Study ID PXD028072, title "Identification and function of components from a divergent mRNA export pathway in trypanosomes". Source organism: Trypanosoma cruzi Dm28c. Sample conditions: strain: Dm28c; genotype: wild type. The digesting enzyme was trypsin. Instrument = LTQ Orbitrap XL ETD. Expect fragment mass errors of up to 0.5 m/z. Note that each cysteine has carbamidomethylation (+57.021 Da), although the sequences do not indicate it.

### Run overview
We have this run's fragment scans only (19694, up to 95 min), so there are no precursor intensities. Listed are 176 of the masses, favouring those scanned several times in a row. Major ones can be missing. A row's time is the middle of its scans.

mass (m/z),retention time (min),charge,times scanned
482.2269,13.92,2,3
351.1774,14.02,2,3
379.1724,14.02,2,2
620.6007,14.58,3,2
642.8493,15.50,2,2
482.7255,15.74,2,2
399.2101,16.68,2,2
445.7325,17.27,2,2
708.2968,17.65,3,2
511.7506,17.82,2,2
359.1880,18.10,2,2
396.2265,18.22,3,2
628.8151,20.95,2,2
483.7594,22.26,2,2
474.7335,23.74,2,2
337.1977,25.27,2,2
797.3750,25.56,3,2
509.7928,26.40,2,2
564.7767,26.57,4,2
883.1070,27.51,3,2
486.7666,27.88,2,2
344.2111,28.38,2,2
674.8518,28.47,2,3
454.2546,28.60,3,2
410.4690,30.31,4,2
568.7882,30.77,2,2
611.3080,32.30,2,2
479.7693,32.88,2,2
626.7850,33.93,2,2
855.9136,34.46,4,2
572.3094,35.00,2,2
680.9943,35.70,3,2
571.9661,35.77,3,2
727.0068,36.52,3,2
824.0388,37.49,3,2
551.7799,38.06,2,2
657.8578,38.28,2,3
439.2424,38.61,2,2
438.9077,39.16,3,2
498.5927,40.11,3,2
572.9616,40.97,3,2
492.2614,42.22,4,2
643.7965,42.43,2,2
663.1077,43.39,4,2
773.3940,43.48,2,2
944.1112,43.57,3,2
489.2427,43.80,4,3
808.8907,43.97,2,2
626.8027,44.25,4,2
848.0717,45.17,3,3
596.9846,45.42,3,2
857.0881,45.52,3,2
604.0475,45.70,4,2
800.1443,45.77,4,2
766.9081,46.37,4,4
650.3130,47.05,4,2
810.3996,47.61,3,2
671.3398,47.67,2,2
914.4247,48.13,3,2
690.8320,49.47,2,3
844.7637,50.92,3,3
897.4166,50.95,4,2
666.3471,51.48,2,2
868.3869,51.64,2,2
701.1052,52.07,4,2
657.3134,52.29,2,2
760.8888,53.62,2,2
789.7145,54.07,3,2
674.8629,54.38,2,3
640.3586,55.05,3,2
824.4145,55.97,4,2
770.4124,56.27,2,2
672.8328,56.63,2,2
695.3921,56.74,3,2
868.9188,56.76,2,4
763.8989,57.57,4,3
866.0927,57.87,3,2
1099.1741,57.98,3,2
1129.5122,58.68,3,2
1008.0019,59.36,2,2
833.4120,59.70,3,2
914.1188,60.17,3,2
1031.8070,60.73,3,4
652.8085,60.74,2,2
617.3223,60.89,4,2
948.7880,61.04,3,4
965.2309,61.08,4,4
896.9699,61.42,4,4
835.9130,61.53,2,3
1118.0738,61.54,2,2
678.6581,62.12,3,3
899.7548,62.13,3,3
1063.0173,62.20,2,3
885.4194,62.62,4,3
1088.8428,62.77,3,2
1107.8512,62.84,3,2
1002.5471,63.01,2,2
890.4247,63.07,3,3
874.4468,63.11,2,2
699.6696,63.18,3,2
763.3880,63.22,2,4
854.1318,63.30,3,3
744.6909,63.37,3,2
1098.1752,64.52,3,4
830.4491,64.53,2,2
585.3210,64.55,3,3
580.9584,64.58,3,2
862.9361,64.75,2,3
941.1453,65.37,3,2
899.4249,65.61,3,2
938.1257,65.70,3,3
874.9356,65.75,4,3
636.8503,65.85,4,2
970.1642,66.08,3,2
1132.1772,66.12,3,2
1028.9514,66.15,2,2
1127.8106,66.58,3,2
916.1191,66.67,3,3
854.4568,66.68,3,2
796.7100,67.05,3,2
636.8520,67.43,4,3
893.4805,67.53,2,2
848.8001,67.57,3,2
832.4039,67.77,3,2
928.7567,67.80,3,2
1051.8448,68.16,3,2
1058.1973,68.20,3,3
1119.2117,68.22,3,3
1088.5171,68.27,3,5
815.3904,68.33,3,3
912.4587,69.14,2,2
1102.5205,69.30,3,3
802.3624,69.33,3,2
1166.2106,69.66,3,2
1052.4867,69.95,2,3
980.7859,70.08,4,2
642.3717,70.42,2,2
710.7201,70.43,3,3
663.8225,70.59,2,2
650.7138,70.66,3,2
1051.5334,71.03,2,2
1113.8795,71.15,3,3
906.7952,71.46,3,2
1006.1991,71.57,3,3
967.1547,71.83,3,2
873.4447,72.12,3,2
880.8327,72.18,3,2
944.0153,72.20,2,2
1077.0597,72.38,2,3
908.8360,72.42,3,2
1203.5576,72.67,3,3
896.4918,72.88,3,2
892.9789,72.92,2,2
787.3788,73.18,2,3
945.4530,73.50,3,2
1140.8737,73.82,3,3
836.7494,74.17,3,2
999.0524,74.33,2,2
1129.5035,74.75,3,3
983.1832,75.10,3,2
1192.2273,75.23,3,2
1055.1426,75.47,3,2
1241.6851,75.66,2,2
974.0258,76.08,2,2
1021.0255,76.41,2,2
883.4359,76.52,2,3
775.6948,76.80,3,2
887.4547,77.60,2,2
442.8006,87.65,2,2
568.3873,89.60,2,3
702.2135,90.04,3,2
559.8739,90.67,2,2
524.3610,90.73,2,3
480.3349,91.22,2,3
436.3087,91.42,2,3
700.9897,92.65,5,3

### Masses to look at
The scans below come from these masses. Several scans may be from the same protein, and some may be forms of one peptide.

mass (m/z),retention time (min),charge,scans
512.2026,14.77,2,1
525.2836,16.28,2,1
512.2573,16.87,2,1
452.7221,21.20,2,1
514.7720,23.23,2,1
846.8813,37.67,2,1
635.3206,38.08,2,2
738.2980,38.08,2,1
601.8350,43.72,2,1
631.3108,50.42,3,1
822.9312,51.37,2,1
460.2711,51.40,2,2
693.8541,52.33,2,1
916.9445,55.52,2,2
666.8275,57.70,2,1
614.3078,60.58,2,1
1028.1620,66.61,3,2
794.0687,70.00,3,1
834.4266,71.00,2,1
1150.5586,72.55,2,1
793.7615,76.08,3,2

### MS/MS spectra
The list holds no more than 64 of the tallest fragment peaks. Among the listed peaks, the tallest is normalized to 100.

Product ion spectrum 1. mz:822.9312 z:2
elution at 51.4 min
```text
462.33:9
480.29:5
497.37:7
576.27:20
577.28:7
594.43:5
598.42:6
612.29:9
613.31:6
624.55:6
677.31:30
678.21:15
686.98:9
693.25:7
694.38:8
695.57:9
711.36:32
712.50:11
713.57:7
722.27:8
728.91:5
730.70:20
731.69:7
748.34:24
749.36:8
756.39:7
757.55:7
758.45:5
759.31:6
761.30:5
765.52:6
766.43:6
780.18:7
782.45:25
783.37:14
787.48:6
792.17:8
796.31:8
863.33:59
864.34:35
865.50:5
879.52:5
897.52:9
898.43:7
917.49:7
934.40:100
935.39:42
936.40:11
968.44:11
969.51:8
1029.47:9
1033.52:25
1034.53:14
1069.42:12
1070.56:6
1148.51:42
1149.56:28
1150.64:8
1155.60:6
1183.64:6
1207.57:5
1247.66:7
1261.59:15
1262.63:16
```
Interpreted peaks: y4+ (462.33), b5-NH3+ (480.29), b5+ (497.37), y5+ (576.27), y5+ isotope (577.28), b6+ (612.29), y6+ (677.31), y6+ isotope (678.21), b7-NH3+ (694.38), y13++ (695.57), b7+ (711.36), b7+ isotope (712.50), y7+ (748.34), y7+ isotope (749.36), b8-NH3+ (765.52), b8+ (782.45), b8+ isotope (783.37), y15++ (787.48), y8+ (863.33), y8+ isotope (864.34), b9-H2O+ (879.52), b9+ (897.52), y9+ (934.40), y9+ isotope (935.39), b10+ (968.44), b10+ isotope (969.51), y10+ (1033.52), y10+ isotope (1034.53), b11+ (1069.42), b11+ isotope (1070.56), y11+ (1148.51), y11+ isotope (1149.56), a12+ (1155.60), b12+ (1183.64), y12+ (1261.59)
Proposed sequence: AIAQLDVADATNSISR [99%]

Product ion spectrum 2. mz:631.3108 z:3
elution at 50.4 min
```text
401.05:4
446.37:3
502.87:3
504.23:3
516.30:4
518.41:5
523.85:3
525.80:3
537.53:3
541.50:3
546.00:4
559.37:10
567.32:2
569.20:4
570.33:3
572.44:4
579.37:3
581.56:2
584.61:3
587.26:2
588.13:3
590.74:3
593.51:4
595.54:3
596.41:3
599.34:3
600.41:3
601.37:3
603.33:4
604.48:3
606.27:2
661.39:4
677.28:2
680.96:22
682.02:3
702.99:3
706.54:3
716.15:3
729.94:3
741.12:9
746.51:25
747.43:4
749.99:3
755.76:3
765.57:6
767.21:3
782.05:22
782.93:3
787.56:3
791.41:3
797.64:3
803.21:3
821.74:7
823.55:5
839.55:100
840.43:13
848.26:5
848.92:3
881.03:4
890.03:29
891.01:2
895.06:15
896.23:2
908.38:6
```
Interpreted peaks: y10++ (559.37), y12++ (680.96), y13++ (746.51), y14++ (782.05), y15++ (839.55), y16++ (890.03)
Proposed sequence: ITDAMNEIESLRGEASR [99%]

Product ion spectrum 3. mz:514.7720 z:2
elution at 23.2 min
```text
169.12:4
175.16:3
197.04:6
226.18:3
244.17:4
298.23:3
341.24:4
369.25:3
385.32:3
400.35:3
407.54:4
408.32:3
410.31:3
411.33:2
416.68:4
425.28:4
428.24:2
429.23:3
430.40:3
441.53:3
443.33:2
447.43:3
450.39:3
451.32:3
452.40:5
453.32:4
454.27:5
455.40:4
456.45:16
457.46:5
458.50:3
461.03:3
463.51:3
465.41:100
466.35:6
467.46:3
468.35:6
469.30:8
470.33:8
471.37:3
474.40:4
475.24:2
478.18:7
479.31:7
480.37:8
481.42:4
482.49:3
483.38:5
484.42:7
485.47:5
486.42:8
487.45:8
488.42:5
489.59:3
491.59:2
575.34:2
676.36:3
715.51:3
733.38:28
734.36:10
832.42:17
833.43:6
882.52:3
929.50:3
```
Interpreted peaks: a2+ (169.12), b2+ (197.04), y2-H2O+ (244.17), y4-H2O+ (429.23), b5+ (454.27), y9-H2O++ (456.45), y9++ (465.41), y5+ (575.34), y6+ (676.36), y7+ (733.38), y7+ isotope (734.36), y8+ (832.42), y8+ isotope (833.43), b9+ (882.52), y9+ (929.50)
Proposed sequence: VPVGTQQGDK [99%]

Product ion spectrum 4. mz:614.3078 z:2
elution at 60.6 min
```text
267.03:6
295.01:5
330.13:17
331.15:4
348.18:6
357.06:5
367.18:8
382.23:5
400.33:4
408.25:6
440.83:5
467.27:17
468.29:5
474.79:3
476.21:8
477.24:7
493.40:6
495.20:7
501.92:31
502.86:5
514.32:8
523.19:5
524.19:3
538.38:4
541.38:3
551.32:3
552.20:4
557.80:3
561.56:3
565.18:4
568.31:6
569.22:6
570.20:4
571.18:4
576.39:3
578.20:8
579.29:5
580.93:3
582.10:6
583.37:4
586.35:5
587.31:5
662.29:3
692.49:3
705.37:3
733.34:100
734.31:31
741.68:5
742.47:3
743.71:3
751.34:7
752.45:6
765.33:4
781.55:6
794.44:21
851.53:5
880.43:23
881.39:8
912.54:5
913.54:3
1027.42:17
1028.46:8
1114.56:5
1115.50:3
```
Interpreted peaks: b3-H2O+ (330.13), b3+ (348.18), y6++ (367.18), y3+ (408.25), a4+ (467.27), b4+ (495.20), y4+ (523.19), y9++ (557.80), b6+ (705.37), y6+ (733.34), y6+ isotope (734.31), y7+ (880.43), y7+ isotope (881.39), y8+ (1027.42), y8+ isotope (1028.46), y9+ (1114.56), y9+ isotope (1115.50)
Proposed sequence: ISFFPLDTCK [99%]

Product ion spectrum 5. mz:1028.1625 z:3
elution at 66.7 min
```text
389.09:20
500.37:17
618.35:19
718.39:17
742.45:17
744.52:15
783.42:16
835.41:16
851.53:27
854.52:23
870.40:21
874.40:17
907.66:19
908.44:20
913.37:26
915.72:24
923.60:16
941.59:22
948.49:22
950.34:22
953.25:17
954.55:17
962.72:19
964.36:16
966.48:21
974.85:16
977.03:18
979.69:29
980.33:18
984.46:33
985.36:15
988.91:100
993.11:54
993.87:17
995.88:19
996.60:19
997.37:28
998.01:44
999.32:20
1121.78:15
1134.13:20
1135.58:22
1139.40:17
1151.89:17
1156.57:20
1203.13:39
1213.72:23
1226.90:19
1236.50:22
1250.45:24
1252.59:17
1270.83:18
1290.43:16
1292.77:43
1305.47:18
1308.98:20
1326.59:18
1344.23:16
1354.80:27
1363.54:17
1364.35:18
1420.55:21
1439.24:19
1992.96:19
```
Interpreted peaks: none made
Proposed sequence: no peptide assigned

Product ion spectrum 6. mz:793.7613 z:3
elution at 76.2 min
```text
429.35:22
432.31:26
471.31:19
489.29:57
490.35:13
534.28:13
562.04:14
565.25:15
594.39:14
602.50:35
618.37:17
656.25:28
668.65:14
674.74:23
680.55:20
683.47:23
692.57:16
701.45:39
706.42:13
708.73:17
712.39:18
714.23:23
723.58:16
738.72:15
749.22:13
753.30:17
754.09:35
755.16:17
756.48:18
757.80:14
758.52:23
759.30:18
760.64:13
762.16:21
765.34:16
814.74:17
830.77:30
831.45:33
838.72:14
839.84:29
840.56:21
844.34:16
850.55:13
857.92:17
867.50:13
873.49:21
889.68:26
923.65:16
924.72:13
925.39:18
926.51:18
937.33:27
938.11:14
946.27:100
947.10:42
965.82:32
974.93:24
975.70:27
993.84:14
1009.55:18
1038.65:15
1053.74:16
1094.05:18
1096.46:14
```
Interpreted peaks: y4+ (432.31), y5-H2O+ (471.31), y5+ (489.29), y5+ isotope (490.35), y6+ or y18+++ (602.50), b11++ (618.37), y7-H2O+ (683.47), y7+ (701.45), b14++ (754.09), y9+ (873.49), b17++ (889.68), y10-H2O+ (926.51), b18++ (946.27), b19-H2O++ (965.82), b21++ (1053.74)
Proposed sequence: EGCDIHVITPISLATAVLGGTVR [90%]

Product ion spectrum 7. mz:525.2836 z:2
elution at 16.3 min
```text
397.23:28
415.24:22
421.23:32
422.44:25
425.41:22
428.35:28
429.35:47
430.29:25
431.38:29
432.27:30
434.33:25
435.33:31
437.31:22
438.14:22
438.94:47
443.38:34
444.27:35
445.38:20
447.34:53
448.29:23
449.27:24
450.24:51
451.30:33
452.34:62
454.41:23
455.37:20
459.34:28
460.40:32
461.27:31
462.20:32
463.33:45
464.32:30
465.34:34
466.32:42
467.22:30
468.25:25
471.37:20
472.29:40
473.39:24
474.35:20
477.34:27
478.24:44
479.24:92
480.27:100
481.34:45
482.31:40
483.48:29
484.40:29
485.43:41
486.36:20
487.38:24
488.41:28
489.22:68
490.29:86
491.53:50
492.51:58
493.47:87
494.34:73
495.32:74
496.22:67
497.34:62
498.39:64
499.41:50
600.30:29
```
Interpreted peaks: b4-H2O+ (432.27), b4+ (450.24), y5+ (600.30)
Proposed sequence: GVHRPNQNK [25%]

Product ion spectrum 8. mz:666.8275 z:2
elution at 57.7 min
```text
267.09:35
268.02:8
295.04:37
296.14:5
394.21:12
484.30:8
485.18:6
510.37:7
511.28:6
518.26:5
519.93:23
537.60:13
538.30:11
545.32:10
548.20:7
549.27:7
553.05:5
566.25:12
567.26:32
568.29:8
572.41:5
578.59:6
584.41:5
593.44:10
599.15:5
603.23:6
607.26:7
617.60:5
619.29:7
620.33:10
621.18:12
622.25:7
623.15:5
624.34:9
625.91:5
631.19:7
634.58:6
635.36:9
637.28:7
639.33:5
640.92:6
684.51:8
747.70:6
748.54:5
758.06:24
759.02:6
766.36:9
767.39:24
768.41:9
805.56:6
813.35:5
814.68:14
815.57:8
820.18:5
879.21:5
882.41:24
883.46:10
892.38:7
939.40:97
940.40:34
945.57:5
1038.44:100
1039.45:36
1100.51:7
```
Interpreted peaks: a2+ (267.09), b2+ (295.04), b3+ (394.21), y4+ (510.37), y10++ (519.93), a5+ (538.30), b5-H2O+ (548.20), b5+ (566.25), y5+ (567.26), y5+ isotope (568.29), y11++ (593.44), a6+ (637.28), b7+ (766.36), y7+ (767.39), y7+ isotope (768.41), y8+ (882.41), y8+ isotope (883.46), y9+ (939.40), y9+ isotope (940.40), y10+ (1038.44), y10+ isotope (1039.45)
Proposed sequence: FFVGDVTGFESK [99%]

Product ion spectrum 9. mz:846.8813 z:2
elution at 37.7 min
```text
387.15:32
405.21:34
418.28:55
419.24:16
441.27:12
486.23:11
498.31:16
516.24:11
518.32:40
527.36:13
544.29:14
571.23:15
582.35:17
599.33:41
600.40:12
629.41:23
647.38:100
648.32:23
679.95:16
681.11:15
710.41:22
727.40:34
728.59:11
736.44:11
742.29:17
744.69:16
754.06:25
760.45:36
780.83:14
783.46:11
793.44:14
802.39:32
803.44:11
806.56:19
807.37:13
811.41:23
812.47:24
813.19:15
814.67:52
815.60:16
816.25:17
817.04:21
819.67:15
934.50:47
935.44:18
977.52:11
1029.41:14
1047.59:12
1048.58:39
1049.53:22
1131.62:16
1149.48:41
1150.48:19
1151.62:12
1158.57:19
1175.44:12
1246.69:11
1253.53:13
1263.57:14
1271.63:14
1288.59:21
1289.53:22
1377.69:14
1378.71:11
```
Interpreted peaks: y3+ (405.21), a5+ (516.24), y4+ (518.32), b5+ (544.29), y5+ (647.38), y5+ isotope (648.32), b7-NH3+ (742.29), y13++ (754.06), y6+ (760.45), y8+ (934.50), y8+ isotope (935.44), b10-NH3+ (1029.41), y9+ (1048.58), y9+ isotope (1049.53), y10-H2O+ (1131.62), y10+ (1149.48), y10+ isotope (1150.48), b11-NH3+ (1158.57), b11+ (1175.44), y11+ (1263.57), b12-NH3+ (1271.63), b12+ (1288.59), y12+ (1377.69), y12+ isotope (1378.71)
Proposed sequence: DAENNTNSSIEIEEK [99%]

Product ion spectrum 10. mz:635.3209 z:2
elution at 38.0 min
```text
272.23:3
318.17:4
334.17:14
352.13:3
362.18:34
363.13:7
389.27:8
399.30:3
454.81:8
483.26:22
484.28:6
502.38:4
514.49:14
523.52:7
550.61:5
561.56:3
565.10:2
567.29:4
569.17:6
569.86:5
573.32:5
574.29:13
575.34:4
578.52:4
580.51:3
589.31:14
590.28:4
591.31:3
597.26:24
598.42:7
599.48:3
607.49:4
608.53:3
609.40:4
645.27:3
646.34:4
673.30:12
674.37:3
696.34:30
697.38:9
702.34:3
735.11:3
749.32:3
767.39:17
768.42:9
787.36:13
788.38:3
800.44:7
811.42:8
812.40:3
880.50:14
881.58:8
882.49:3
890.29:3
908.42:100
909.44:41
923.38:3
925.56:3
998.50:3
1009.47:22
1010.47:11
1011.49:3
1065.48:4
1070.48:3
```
Interpreted peaks: y2+ (272.23), a3+ (334.17), b3+ (362.18), b3+ isotope (363.13), y4+ (483.26), y4+ isotope (484.28), y9-H2O++ (514.49), b5+ (574.29), b5+ isotope (575.34), y5+ (597.26), y5+ isotope (598.42), b6+ (673.30), b6+ isotope (674.37), y6+ (696.34), y6+ isotope (697.38), b7+ (787.36), b7+ isotope (788.38), y7+ (811.42), y7+ isotope (812.40), y8+ (908.42), y8+ isotope (909.44), b9+ (998.50)
Proposed sequence: (-17.03)-QLHPDVNPNPR [99%]

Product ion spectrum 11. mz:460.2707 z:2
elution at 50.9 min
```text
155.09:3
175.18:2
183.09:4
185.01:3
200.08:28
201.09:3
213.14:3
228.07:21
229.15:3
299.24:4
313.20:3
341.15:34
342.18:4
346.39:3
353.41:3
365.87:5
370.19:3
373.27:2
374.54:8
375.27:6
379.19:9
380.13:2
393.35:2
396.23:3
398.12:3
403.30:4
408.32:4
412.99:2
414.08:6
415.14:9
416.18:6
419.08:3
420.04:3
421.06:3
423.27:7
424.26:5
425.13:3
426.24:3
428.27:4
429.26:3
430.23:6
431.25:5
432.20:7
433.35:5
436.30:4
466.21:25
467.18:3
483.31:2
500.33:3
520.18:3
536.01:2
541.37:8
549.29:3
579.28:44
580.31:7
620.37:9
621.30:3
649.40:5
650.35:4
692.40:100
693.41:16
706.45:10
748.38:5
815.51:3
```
Interpreted peaks: y1+ (175.18), a2+ (200.08), b2+ (228.07), a3+ (313.20), b3+ (341.15), y3+ (379.19), y3+ isotope (380.13), b4-H2O+ (436.30), y4+ (466.21), y4+ isotope (467.18), b5+ (541.37), y5+ (579.28), y6+ (692.40), y6+ isotope (693.41)
Proposed sequence: NILISGFR [95%]

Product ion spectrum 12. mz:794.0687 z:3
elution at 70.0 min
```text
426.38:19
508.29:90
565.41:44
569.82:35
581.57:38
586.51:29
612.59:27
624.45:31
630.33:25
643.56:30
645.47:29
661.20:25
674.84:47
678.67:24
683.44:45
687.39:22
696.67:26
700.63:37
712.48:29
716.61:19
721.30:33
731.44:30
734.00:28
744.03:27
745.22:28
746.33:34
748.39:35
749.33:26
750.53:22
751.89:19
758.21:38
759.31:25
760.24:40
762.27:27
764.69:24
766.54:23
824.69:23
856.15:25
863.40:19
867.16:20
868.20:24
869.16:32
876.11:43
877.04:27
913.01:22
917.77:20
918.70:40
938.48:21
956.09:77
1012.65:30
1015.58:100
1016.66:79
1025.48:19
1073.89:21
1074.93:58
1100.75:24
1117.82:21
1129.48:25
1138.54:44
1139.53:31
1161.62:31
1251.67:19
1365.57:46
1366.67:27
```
Interpreted peaks: y10++ (508.29), y11++ (565.41), b9++ (569.82), y6+ (645.47), y13++ (678.67), b11++ (683.44), y7+ (716.61), y14++ (760.24), y9+ (918.70), y10+ (1015.58), y10+ isotope (1016.66), b8+ (1025.48), b20++ (1117.82), y11+ (1129.48), b9+ (1138.54), b9+ isotope (1139.53), b10+ (1251.67), b11+ (1365.57), b11+ isotope (1366.67)
Proposed sequence: DYEFHVAYLLNPDSAVQALSK [95%]

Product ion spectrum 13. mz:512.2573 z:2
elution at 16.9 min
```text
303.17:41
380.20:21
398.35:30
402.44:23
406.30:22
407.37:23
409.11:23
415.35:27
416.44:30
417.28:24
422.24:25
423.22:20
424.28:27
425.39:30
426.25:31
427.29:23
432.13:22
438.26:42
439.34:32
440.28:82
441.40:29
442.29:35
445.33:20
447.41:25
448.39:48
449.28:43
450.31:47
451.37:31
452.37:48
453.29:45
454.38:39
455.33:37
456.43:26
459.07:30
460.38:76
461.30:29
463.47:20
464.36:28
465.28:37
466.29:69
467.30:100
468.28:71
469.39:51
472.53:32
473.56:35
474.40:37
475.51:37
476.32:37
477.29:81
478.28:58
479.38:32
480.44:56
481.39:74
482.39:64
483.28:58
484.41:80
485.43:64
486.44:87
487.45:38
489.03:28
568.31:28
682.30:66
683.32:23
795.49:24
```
Interpreted peaks: y2+ (303.17), y6++ (398.35), y3-H2O+ (422.24), y3+ (440.28), y3+ isotope (441.40), y4+ (568.31), y5+ (682.30), y5+ isotope (683.32), y6+ (795.49)
Proposed sequence: NNLNQHQR [90%]

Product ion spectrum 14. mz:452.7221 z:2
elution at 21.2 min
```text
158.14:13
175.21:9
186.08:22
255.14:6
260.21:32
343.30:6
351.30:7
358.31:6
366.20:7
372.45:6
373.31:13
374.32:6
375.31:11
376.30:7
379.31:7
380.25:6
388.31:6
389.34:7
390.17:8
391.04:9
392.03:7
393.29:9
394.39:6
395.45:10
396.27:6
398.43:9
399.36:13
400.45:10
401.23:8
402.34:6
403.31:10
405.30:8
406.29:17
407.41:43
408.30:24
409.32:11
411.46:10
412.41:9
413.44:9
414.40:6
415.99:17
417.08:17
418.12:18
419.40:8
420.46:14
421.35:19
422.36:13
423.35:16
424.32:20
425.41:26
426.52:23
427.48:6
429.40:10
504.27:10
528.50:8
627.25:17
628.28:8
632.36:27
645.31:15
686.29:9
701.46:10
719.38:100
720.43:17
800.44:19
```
Interpreted peaks: a2+ (158.14), b2+ (186.08), b3-H2O+ (255.14), y2+ (260.21), y3-NH3+ (358.31), y3+ (375.31), b4+ (401.23), y4+ (504.27), b6-H2O+ (627.25), y5+ (632.36), b6+ (645.31), y6+ (719.38), y6+ isotope (720.43)
Proposed sequence: NASQEDIK [99%]

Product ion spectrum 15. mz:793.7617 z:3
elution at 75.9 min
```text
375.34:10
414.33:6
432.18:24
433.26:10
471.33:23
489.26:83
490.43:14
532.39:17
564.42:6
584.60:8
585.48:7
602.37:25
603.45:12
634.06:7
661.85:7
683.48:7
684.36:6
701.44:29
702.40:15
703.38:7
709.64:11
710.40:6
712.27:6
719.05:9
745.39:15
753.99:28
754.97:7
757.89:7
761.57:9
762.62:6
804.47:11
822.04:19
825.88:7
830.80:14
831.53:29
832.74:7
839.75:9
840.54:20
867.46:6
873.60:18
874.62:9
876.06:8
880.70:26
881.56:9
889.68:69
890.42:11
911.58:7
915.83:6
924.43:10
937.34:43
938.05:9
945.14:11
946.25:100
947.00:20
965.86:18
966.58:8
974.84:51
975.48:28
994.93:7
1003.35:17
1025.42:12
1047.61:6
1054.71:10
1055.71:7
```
Same precursor as scan 6 and at about the same time. The peaks in common include scan 6's b14++, b17++, b18++, y4+, y5+, y7+ and y9+.
Interpreted peaks: y3+ (375.34), y4-H2O+ (414.33), y4+ (432.18), y5+ (489.26), y5+ isotope (490.43), y6+ (602.37), y6+ isotope (603.45), b12++ (661.85), y7-H2O+ (683.48), y7+ (701.44), y7+ isotope (702.40), b6+ (712.27), b14++ (753.99), b15++ (804.47), y9+ (873.60), y9+ isotope (874.62), b17-H2O++ (880.70), b17++ (889.68), b8+ (924.43), b18-H2O++ (937.34), b18++ (946.25), b19++ (974.84), b20++ (1003.35), b9+ (1025.42)
Proposed sequence: EGCDIHVITPISLATAVLGGTVR [99%]

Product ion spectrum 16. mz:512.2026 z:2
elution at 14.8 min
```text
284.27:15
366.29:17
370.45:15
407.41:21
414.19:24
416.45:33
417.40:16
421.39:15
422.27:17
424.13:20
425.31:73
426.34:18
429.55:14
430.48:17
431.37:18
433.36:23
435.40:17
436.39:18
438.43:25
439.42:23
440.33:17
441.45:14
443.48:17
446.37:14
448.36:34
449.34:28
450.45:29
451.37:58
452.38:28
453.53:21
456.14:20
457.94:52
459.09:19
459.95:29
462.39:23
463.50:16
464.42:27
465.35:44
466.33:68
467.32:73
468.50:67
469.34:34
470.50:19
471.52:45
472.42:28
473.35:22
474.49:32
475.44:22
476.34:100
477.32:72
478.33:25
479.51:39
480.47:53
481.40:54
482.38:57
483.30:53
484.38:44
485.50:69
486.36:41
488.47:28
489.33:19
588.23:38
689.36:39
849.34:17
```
Interpreted peaks: y7++ (425.31), y4+ (451.37), y5+ (588.23), y6+ (689.36), y7+ (849.34)
Proposed sequence: SSCTHCSGK [99%]

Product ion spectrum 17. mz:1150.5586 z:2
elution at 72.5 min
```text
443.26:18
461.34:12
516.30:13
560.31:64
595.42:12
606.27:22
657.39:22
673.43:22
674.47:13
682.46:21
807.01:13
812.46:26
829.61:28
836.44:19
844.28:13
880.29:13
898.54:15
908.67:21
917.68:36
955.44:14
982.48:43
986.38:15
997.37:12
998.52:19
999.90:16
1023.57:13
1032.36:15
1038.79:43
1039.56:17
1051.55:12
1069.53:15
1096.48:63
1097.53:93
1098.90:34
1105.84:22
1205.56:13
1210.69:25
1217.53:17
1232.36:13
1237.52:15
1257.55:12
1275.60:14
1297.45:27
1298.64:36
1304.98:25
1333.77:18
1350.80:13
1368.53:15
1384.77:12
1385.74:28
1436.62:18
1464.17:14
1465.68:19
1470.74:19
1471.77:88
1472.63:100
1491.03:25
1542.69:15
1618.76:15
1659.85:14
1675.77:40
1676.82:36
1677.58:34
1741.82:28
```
Interpreted peaks: y4-H2O+ (443.26), y4+ (461.34), y5+ (560.31), y6+ (673.43), b7+ (682.46), b8-NH3+ (812.46), b8+ or y15-H2O++ (829.61), y7+ (836.44), b9-H2O+ (898.54), y17++ (917.68), b10-NH3+ (986.38), y19++ (1038.79), y9+ (1096.48), y10+ (1210.69), y11+ (1297.45), y12+ (1384.77), y13+ (1471.77), y13+ isotope (1472.63), y14+ (1618.76), y15+ (1675.77), y15+ isotope (1676.82)
Proposed sequence: (-17.03)-QLLESAGFSSSNPYYIVEQGK [99%]

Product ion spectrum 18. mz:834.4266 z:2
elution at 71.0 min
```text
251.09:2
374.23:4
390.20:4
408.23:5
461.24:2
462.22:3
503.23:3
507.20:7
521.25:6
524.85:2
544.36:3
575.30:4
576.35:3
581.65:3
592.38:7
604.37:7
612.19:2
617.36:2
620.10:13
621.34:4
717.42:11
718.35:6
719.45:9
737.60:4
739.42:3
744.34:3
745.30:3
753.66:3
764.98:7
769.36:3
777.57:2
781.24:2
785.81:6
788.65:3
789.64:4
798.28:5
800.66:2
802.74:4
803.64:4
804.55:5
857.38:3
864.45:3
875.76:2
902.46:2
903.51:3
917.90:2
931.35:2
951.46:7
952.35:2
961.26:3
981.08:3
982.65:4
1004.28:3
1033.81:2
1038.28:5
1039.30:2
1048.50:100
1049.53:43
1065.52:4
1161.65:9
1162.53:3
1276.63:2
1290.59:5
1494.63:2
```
Interpreted peaks: y3+ (374.23), y4+ (503.23), b4+ (507.20), y9++ (524.85), a5+ (592.38), y5+ (604.37), y6+ or b6+ (717.42), y12++ (719.45), y7+ (864.45), y9+ (1048.50), y9+ isotope (1049.53), y10+ (1161.65), y10+ isotope (1162.53), b11-H2O+ (1276.63), y11+ (1290.59)
Proposed sequence: VMFELPSFLTEAQR [99%]

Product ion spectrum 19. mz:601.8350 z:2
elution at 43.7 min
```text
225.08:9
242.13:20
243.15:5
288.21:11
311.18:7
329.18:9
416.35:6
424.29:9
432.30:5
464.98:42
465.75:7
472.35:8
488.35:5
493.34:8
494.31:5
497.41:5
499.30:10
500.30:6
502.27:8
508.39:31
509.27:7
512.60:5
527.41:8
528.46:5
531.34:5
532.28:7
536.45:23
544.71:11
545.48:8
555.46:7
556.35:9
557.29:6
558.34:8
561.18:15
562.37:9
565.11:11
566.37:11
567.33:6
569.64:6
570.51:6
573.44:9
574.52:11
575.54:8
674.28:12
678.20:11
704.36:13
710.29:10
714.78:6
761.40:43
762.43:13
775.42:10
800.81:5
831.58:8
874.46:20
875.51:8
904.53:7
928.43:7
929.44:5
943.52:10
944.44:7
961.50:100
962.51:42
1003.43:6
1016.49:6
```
Interpreted peaks: b2-NH3+ (225.08), b2+ (242.13), b3-H2O+ (311.18), b3+ (329.18), b4-H2O+ (424.29), y4+ (432.30), y10-H2O++ (536.45), y5+ (561.18), y6+ (674.28), y7+ (761.40), y7+ isotope (762.43), y8+ (874.46), y8+ isotope (875.51), y9-H2O+ (943.52), y9+ (961.50), y9+ isotope (962.51)
Proposed sequence: IQSISLEEGVK [99%]

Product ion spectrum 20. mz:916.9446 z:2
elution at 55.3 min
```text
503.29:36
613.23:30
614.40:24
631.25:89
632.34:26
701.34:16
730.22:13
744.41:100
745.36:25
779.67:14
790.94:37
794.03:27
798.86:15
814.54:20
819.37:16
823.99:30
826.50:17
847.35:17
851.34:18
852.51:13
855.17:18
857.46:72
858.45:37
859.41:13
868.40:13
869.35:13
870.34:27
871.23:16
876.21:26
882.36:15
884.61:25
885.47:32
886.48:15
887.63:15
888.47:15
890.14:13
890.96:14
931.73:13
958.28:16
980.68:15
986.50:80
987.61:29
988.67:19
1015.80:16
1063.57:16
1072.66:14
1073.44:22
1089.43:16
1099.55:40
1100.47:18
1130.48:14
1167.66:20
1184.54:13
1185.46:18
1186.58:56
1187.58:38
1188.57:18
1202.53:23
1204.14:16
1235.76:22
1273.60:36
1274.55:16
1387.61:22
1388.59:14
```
Interpreted peaks: y4+ (503.29), y5-H2O+ (613.23), y5+ (631.25), y5+ isotope (632.34), y6+ (744.41), y6+ isotope (745.36), b9+ (847.35), y7+ (857.46), y7+ isotope (858.45), y16++ (888.47), b10-H2O+ (958.28), y8+ (986.50), y8+ isotope (987.61), b11+ (1089.43), y9+ (1099.55), y9+ isotope (1100.47), b12-H2O+ (1184.54), b12-NH3+ (1185.46), y10+ (1186.58), y10+ isotope (1187.58), b12+ (1202.53), y11+ (1273.60), y11+ isotope (1274.55), y12+ (1387.61), y12+ isotope (1388.59)
Proposed sequence: GMADANSSLELLQQEAR [99%]

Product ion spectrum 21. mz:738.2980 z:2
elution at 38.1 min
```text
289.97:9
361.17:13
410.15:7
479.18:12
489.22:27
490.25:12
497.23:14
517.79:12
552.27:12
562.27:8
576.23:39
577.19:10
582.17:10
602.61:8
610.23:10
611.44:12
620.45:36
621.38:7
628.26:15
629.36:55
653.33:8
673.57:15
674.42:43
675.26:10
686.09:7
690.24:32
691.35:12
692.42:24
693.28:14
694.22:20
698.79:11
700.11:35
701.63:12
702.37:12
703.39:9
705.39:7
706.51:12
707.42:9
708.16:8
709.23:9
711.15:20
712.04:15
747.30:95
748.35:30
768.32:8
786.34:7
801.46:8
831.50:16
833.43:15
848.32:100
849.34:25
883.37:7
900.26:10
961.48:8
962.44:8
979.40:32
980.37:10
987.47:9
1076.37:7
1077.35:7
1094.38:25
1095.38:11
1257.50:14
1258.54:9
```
Interpreted peaks: y2+ (289.97), y3+ (361.17), b4-H2O+ (479.18), y5+ (489.22), y5+ isotope (490.25), b4+ (497.23), y6+ (576.23), y6+ isotope (577.19), b5-H2O+ (610.23), y12-H2O++ (620.45), b5+ (628.26), y12++ (629.36), y7+ (690.24), y7+ isotope (691.35), b6-H2O+ (711.15), y8+ (747.30), y8+ isotope (748.35), b7-H2O+ (768.32), b7+ (786.34), y9+ (848.32), y9+ isotope (849.34), b8-NH3+ (883.37), b8+ (900.26), y10+ (979.40), y10+ isotope (980.37), b9+ (987.47), y11-H2O+ (1076.37), y11-NH3+ (1077.35), y11+ (1094.38), y11+ isotope (1095.38), y12+ (1257.50), y12+ isotope (1258.54)
Proposed sequence: SMYDMTGNSGAADR [99%]

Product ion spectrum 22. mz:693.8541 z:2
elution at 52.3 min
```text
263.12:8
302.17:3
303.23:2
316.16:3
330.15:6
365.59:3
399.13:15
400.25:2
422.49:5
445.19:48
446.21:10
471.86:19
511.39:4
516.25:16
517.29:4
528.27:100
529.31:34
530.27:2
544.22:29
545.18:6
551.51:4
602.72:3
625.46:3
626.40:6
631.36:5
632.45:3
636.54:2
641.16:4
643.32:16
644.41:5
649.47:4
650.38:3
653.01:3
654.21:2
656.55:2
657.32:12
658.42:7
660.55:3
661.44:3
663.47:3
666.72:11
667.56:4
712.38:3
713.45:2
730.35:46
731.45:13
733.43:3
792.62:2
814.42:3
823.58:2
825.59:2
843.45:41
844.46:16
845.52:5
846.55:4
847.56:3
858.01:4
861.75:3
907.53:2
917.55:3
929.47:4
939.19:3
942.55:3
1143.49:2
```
Interpreted peaks: a3+ (302.17), y2+ (303.23), b3+ (330.15), b4+ (445.19), b4+ isotope (446.21), y8++ (471.86), a5+ (516.25), y4+ (528.27), y4+ isotope (529.31), b5+ (544.22), b5+ isotope (545.18), y5-NH3+ (626.40), y5+ (643.32), y5+ isotope (644.41), b6+ (657.32), y6-H2O+ (712.38), y6+ (730.35), y6+ isotope (731.45), y7+ (843.45), y7+ isotope (844.46), y8+ (942.55)
Proposed sequence: (-17.03)-QAFDVLSDPQKR [99%]

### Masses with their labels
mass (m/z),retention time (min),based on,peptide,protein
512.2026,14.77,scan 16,SSCTHCSGK,Chaperone DNAJ protein (V5AY81)
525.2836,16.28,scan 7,GVHRPNQNK (only a guess),"Chaperone DNAJ protein (V5AY81), if the peptide is right"
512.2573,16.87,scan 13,NNLNQHQR,Structural maintenance of chromosomes protein (A0A2V2VAM6)
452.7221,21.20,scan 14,NASQEDIK,Chaperone DNAJ protein (V5AY81)
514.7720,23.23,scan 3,VPVGTQQGDK,Chaperone DNAJ protein (V5AY81)
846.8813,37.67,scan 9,DAENNTNSSIEIEEK,Structural maintenance of chromosomes protein (A0A2V2VAM6)
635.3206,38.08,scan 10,(-17.03)-QLHPDVNPNPR,Chaperone DNAJ protein (V5AY81)
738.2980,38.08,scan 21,SMYDMTGNSGAADR,Chaperone DNAJ protein (V5AY81)
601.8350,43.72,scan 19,IQSISLEEGVK,Structural maintenance of chromosomes protein (A0A2V2VAM6)
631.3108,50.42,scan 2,ITDAMNEIESLRGEASR,Structural maintenance of chromosomes protein (A0A2V2VAM6)
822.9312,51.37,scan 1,AIAQLDVADATNSISR,Structural maintenance of chromosomes protein (A0A2V2VAM6)
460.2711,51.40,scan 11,NILISGFR,Structural maintenance of chromosomes protein (A0A2V2VAM6)
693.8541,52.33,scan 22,(-17.03)-QAFDVLSDPQKR,Chaperone DNAJ protein (V5AY81)
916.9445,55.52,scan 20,GMADANSSLELLQQEAR,Structural maintenance of chromosomes protein (A0A2V2VAM6)
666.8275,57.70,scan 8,FFVGDVTGFESK,Putative calpain-like cysteine peptidase (A0A2V2VH45)
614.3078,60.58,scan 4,ISFFPLDTCK,Structural maintenance of chromosomes protein (A0A2V2VAM6)
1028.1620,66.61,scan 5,no label,-
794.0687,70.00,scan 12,DYEFHVAYLLNPDSAVQALSK,Putative calpain-like cysteine peptidase (A0A2V2VH45)
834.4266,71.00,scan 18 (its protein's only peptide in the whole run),VMFELPSFLTEAQR,Chaperone DNAJ protein (V5BQX2) (rests on one peptide)
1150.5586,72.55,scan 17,(-17.03)-QLLESAGFSSSNPYYIVEQGK,Structural maintenance of chromosomes protein (A0A2V2VAM6)
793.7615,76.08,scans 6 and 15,EGCDIHVITPISLATAVLGGTVR,Chaperone DNAJ protein (V5AY81)

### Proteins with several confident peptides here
- Scans 1, 2, 4, 9, 11, 13, 17, 19 and 20: 9 peptides of Structural maintenance of chromosomes protein (C4B63_31g46, A0A2V2VAM6). These scans cover residues 5-12, 127-147, 262-276, 307-322, 353-360, 585-594, 710-726, 765-781 and 1172-1182 of its 1200 residues.
- Scans 3, 6, 10, 14, 15, 16, 21 and 22: 7 peptides of Chaperone DNAJ protein (TCDM_05671, V5AY81). These scans cover residues 78-85, 94-104, 114-139, 289-297, 353-375 and 387-396 of its 465 residues. Scan 7 may belong here too.
- Scans 8 and 12: 2 peptides of Putative calpain-like cysteine peptidase (C4B63_22g738c, A0A2V2VH45). These scans cover residues 51-71 and 95-106 of its 140 residues.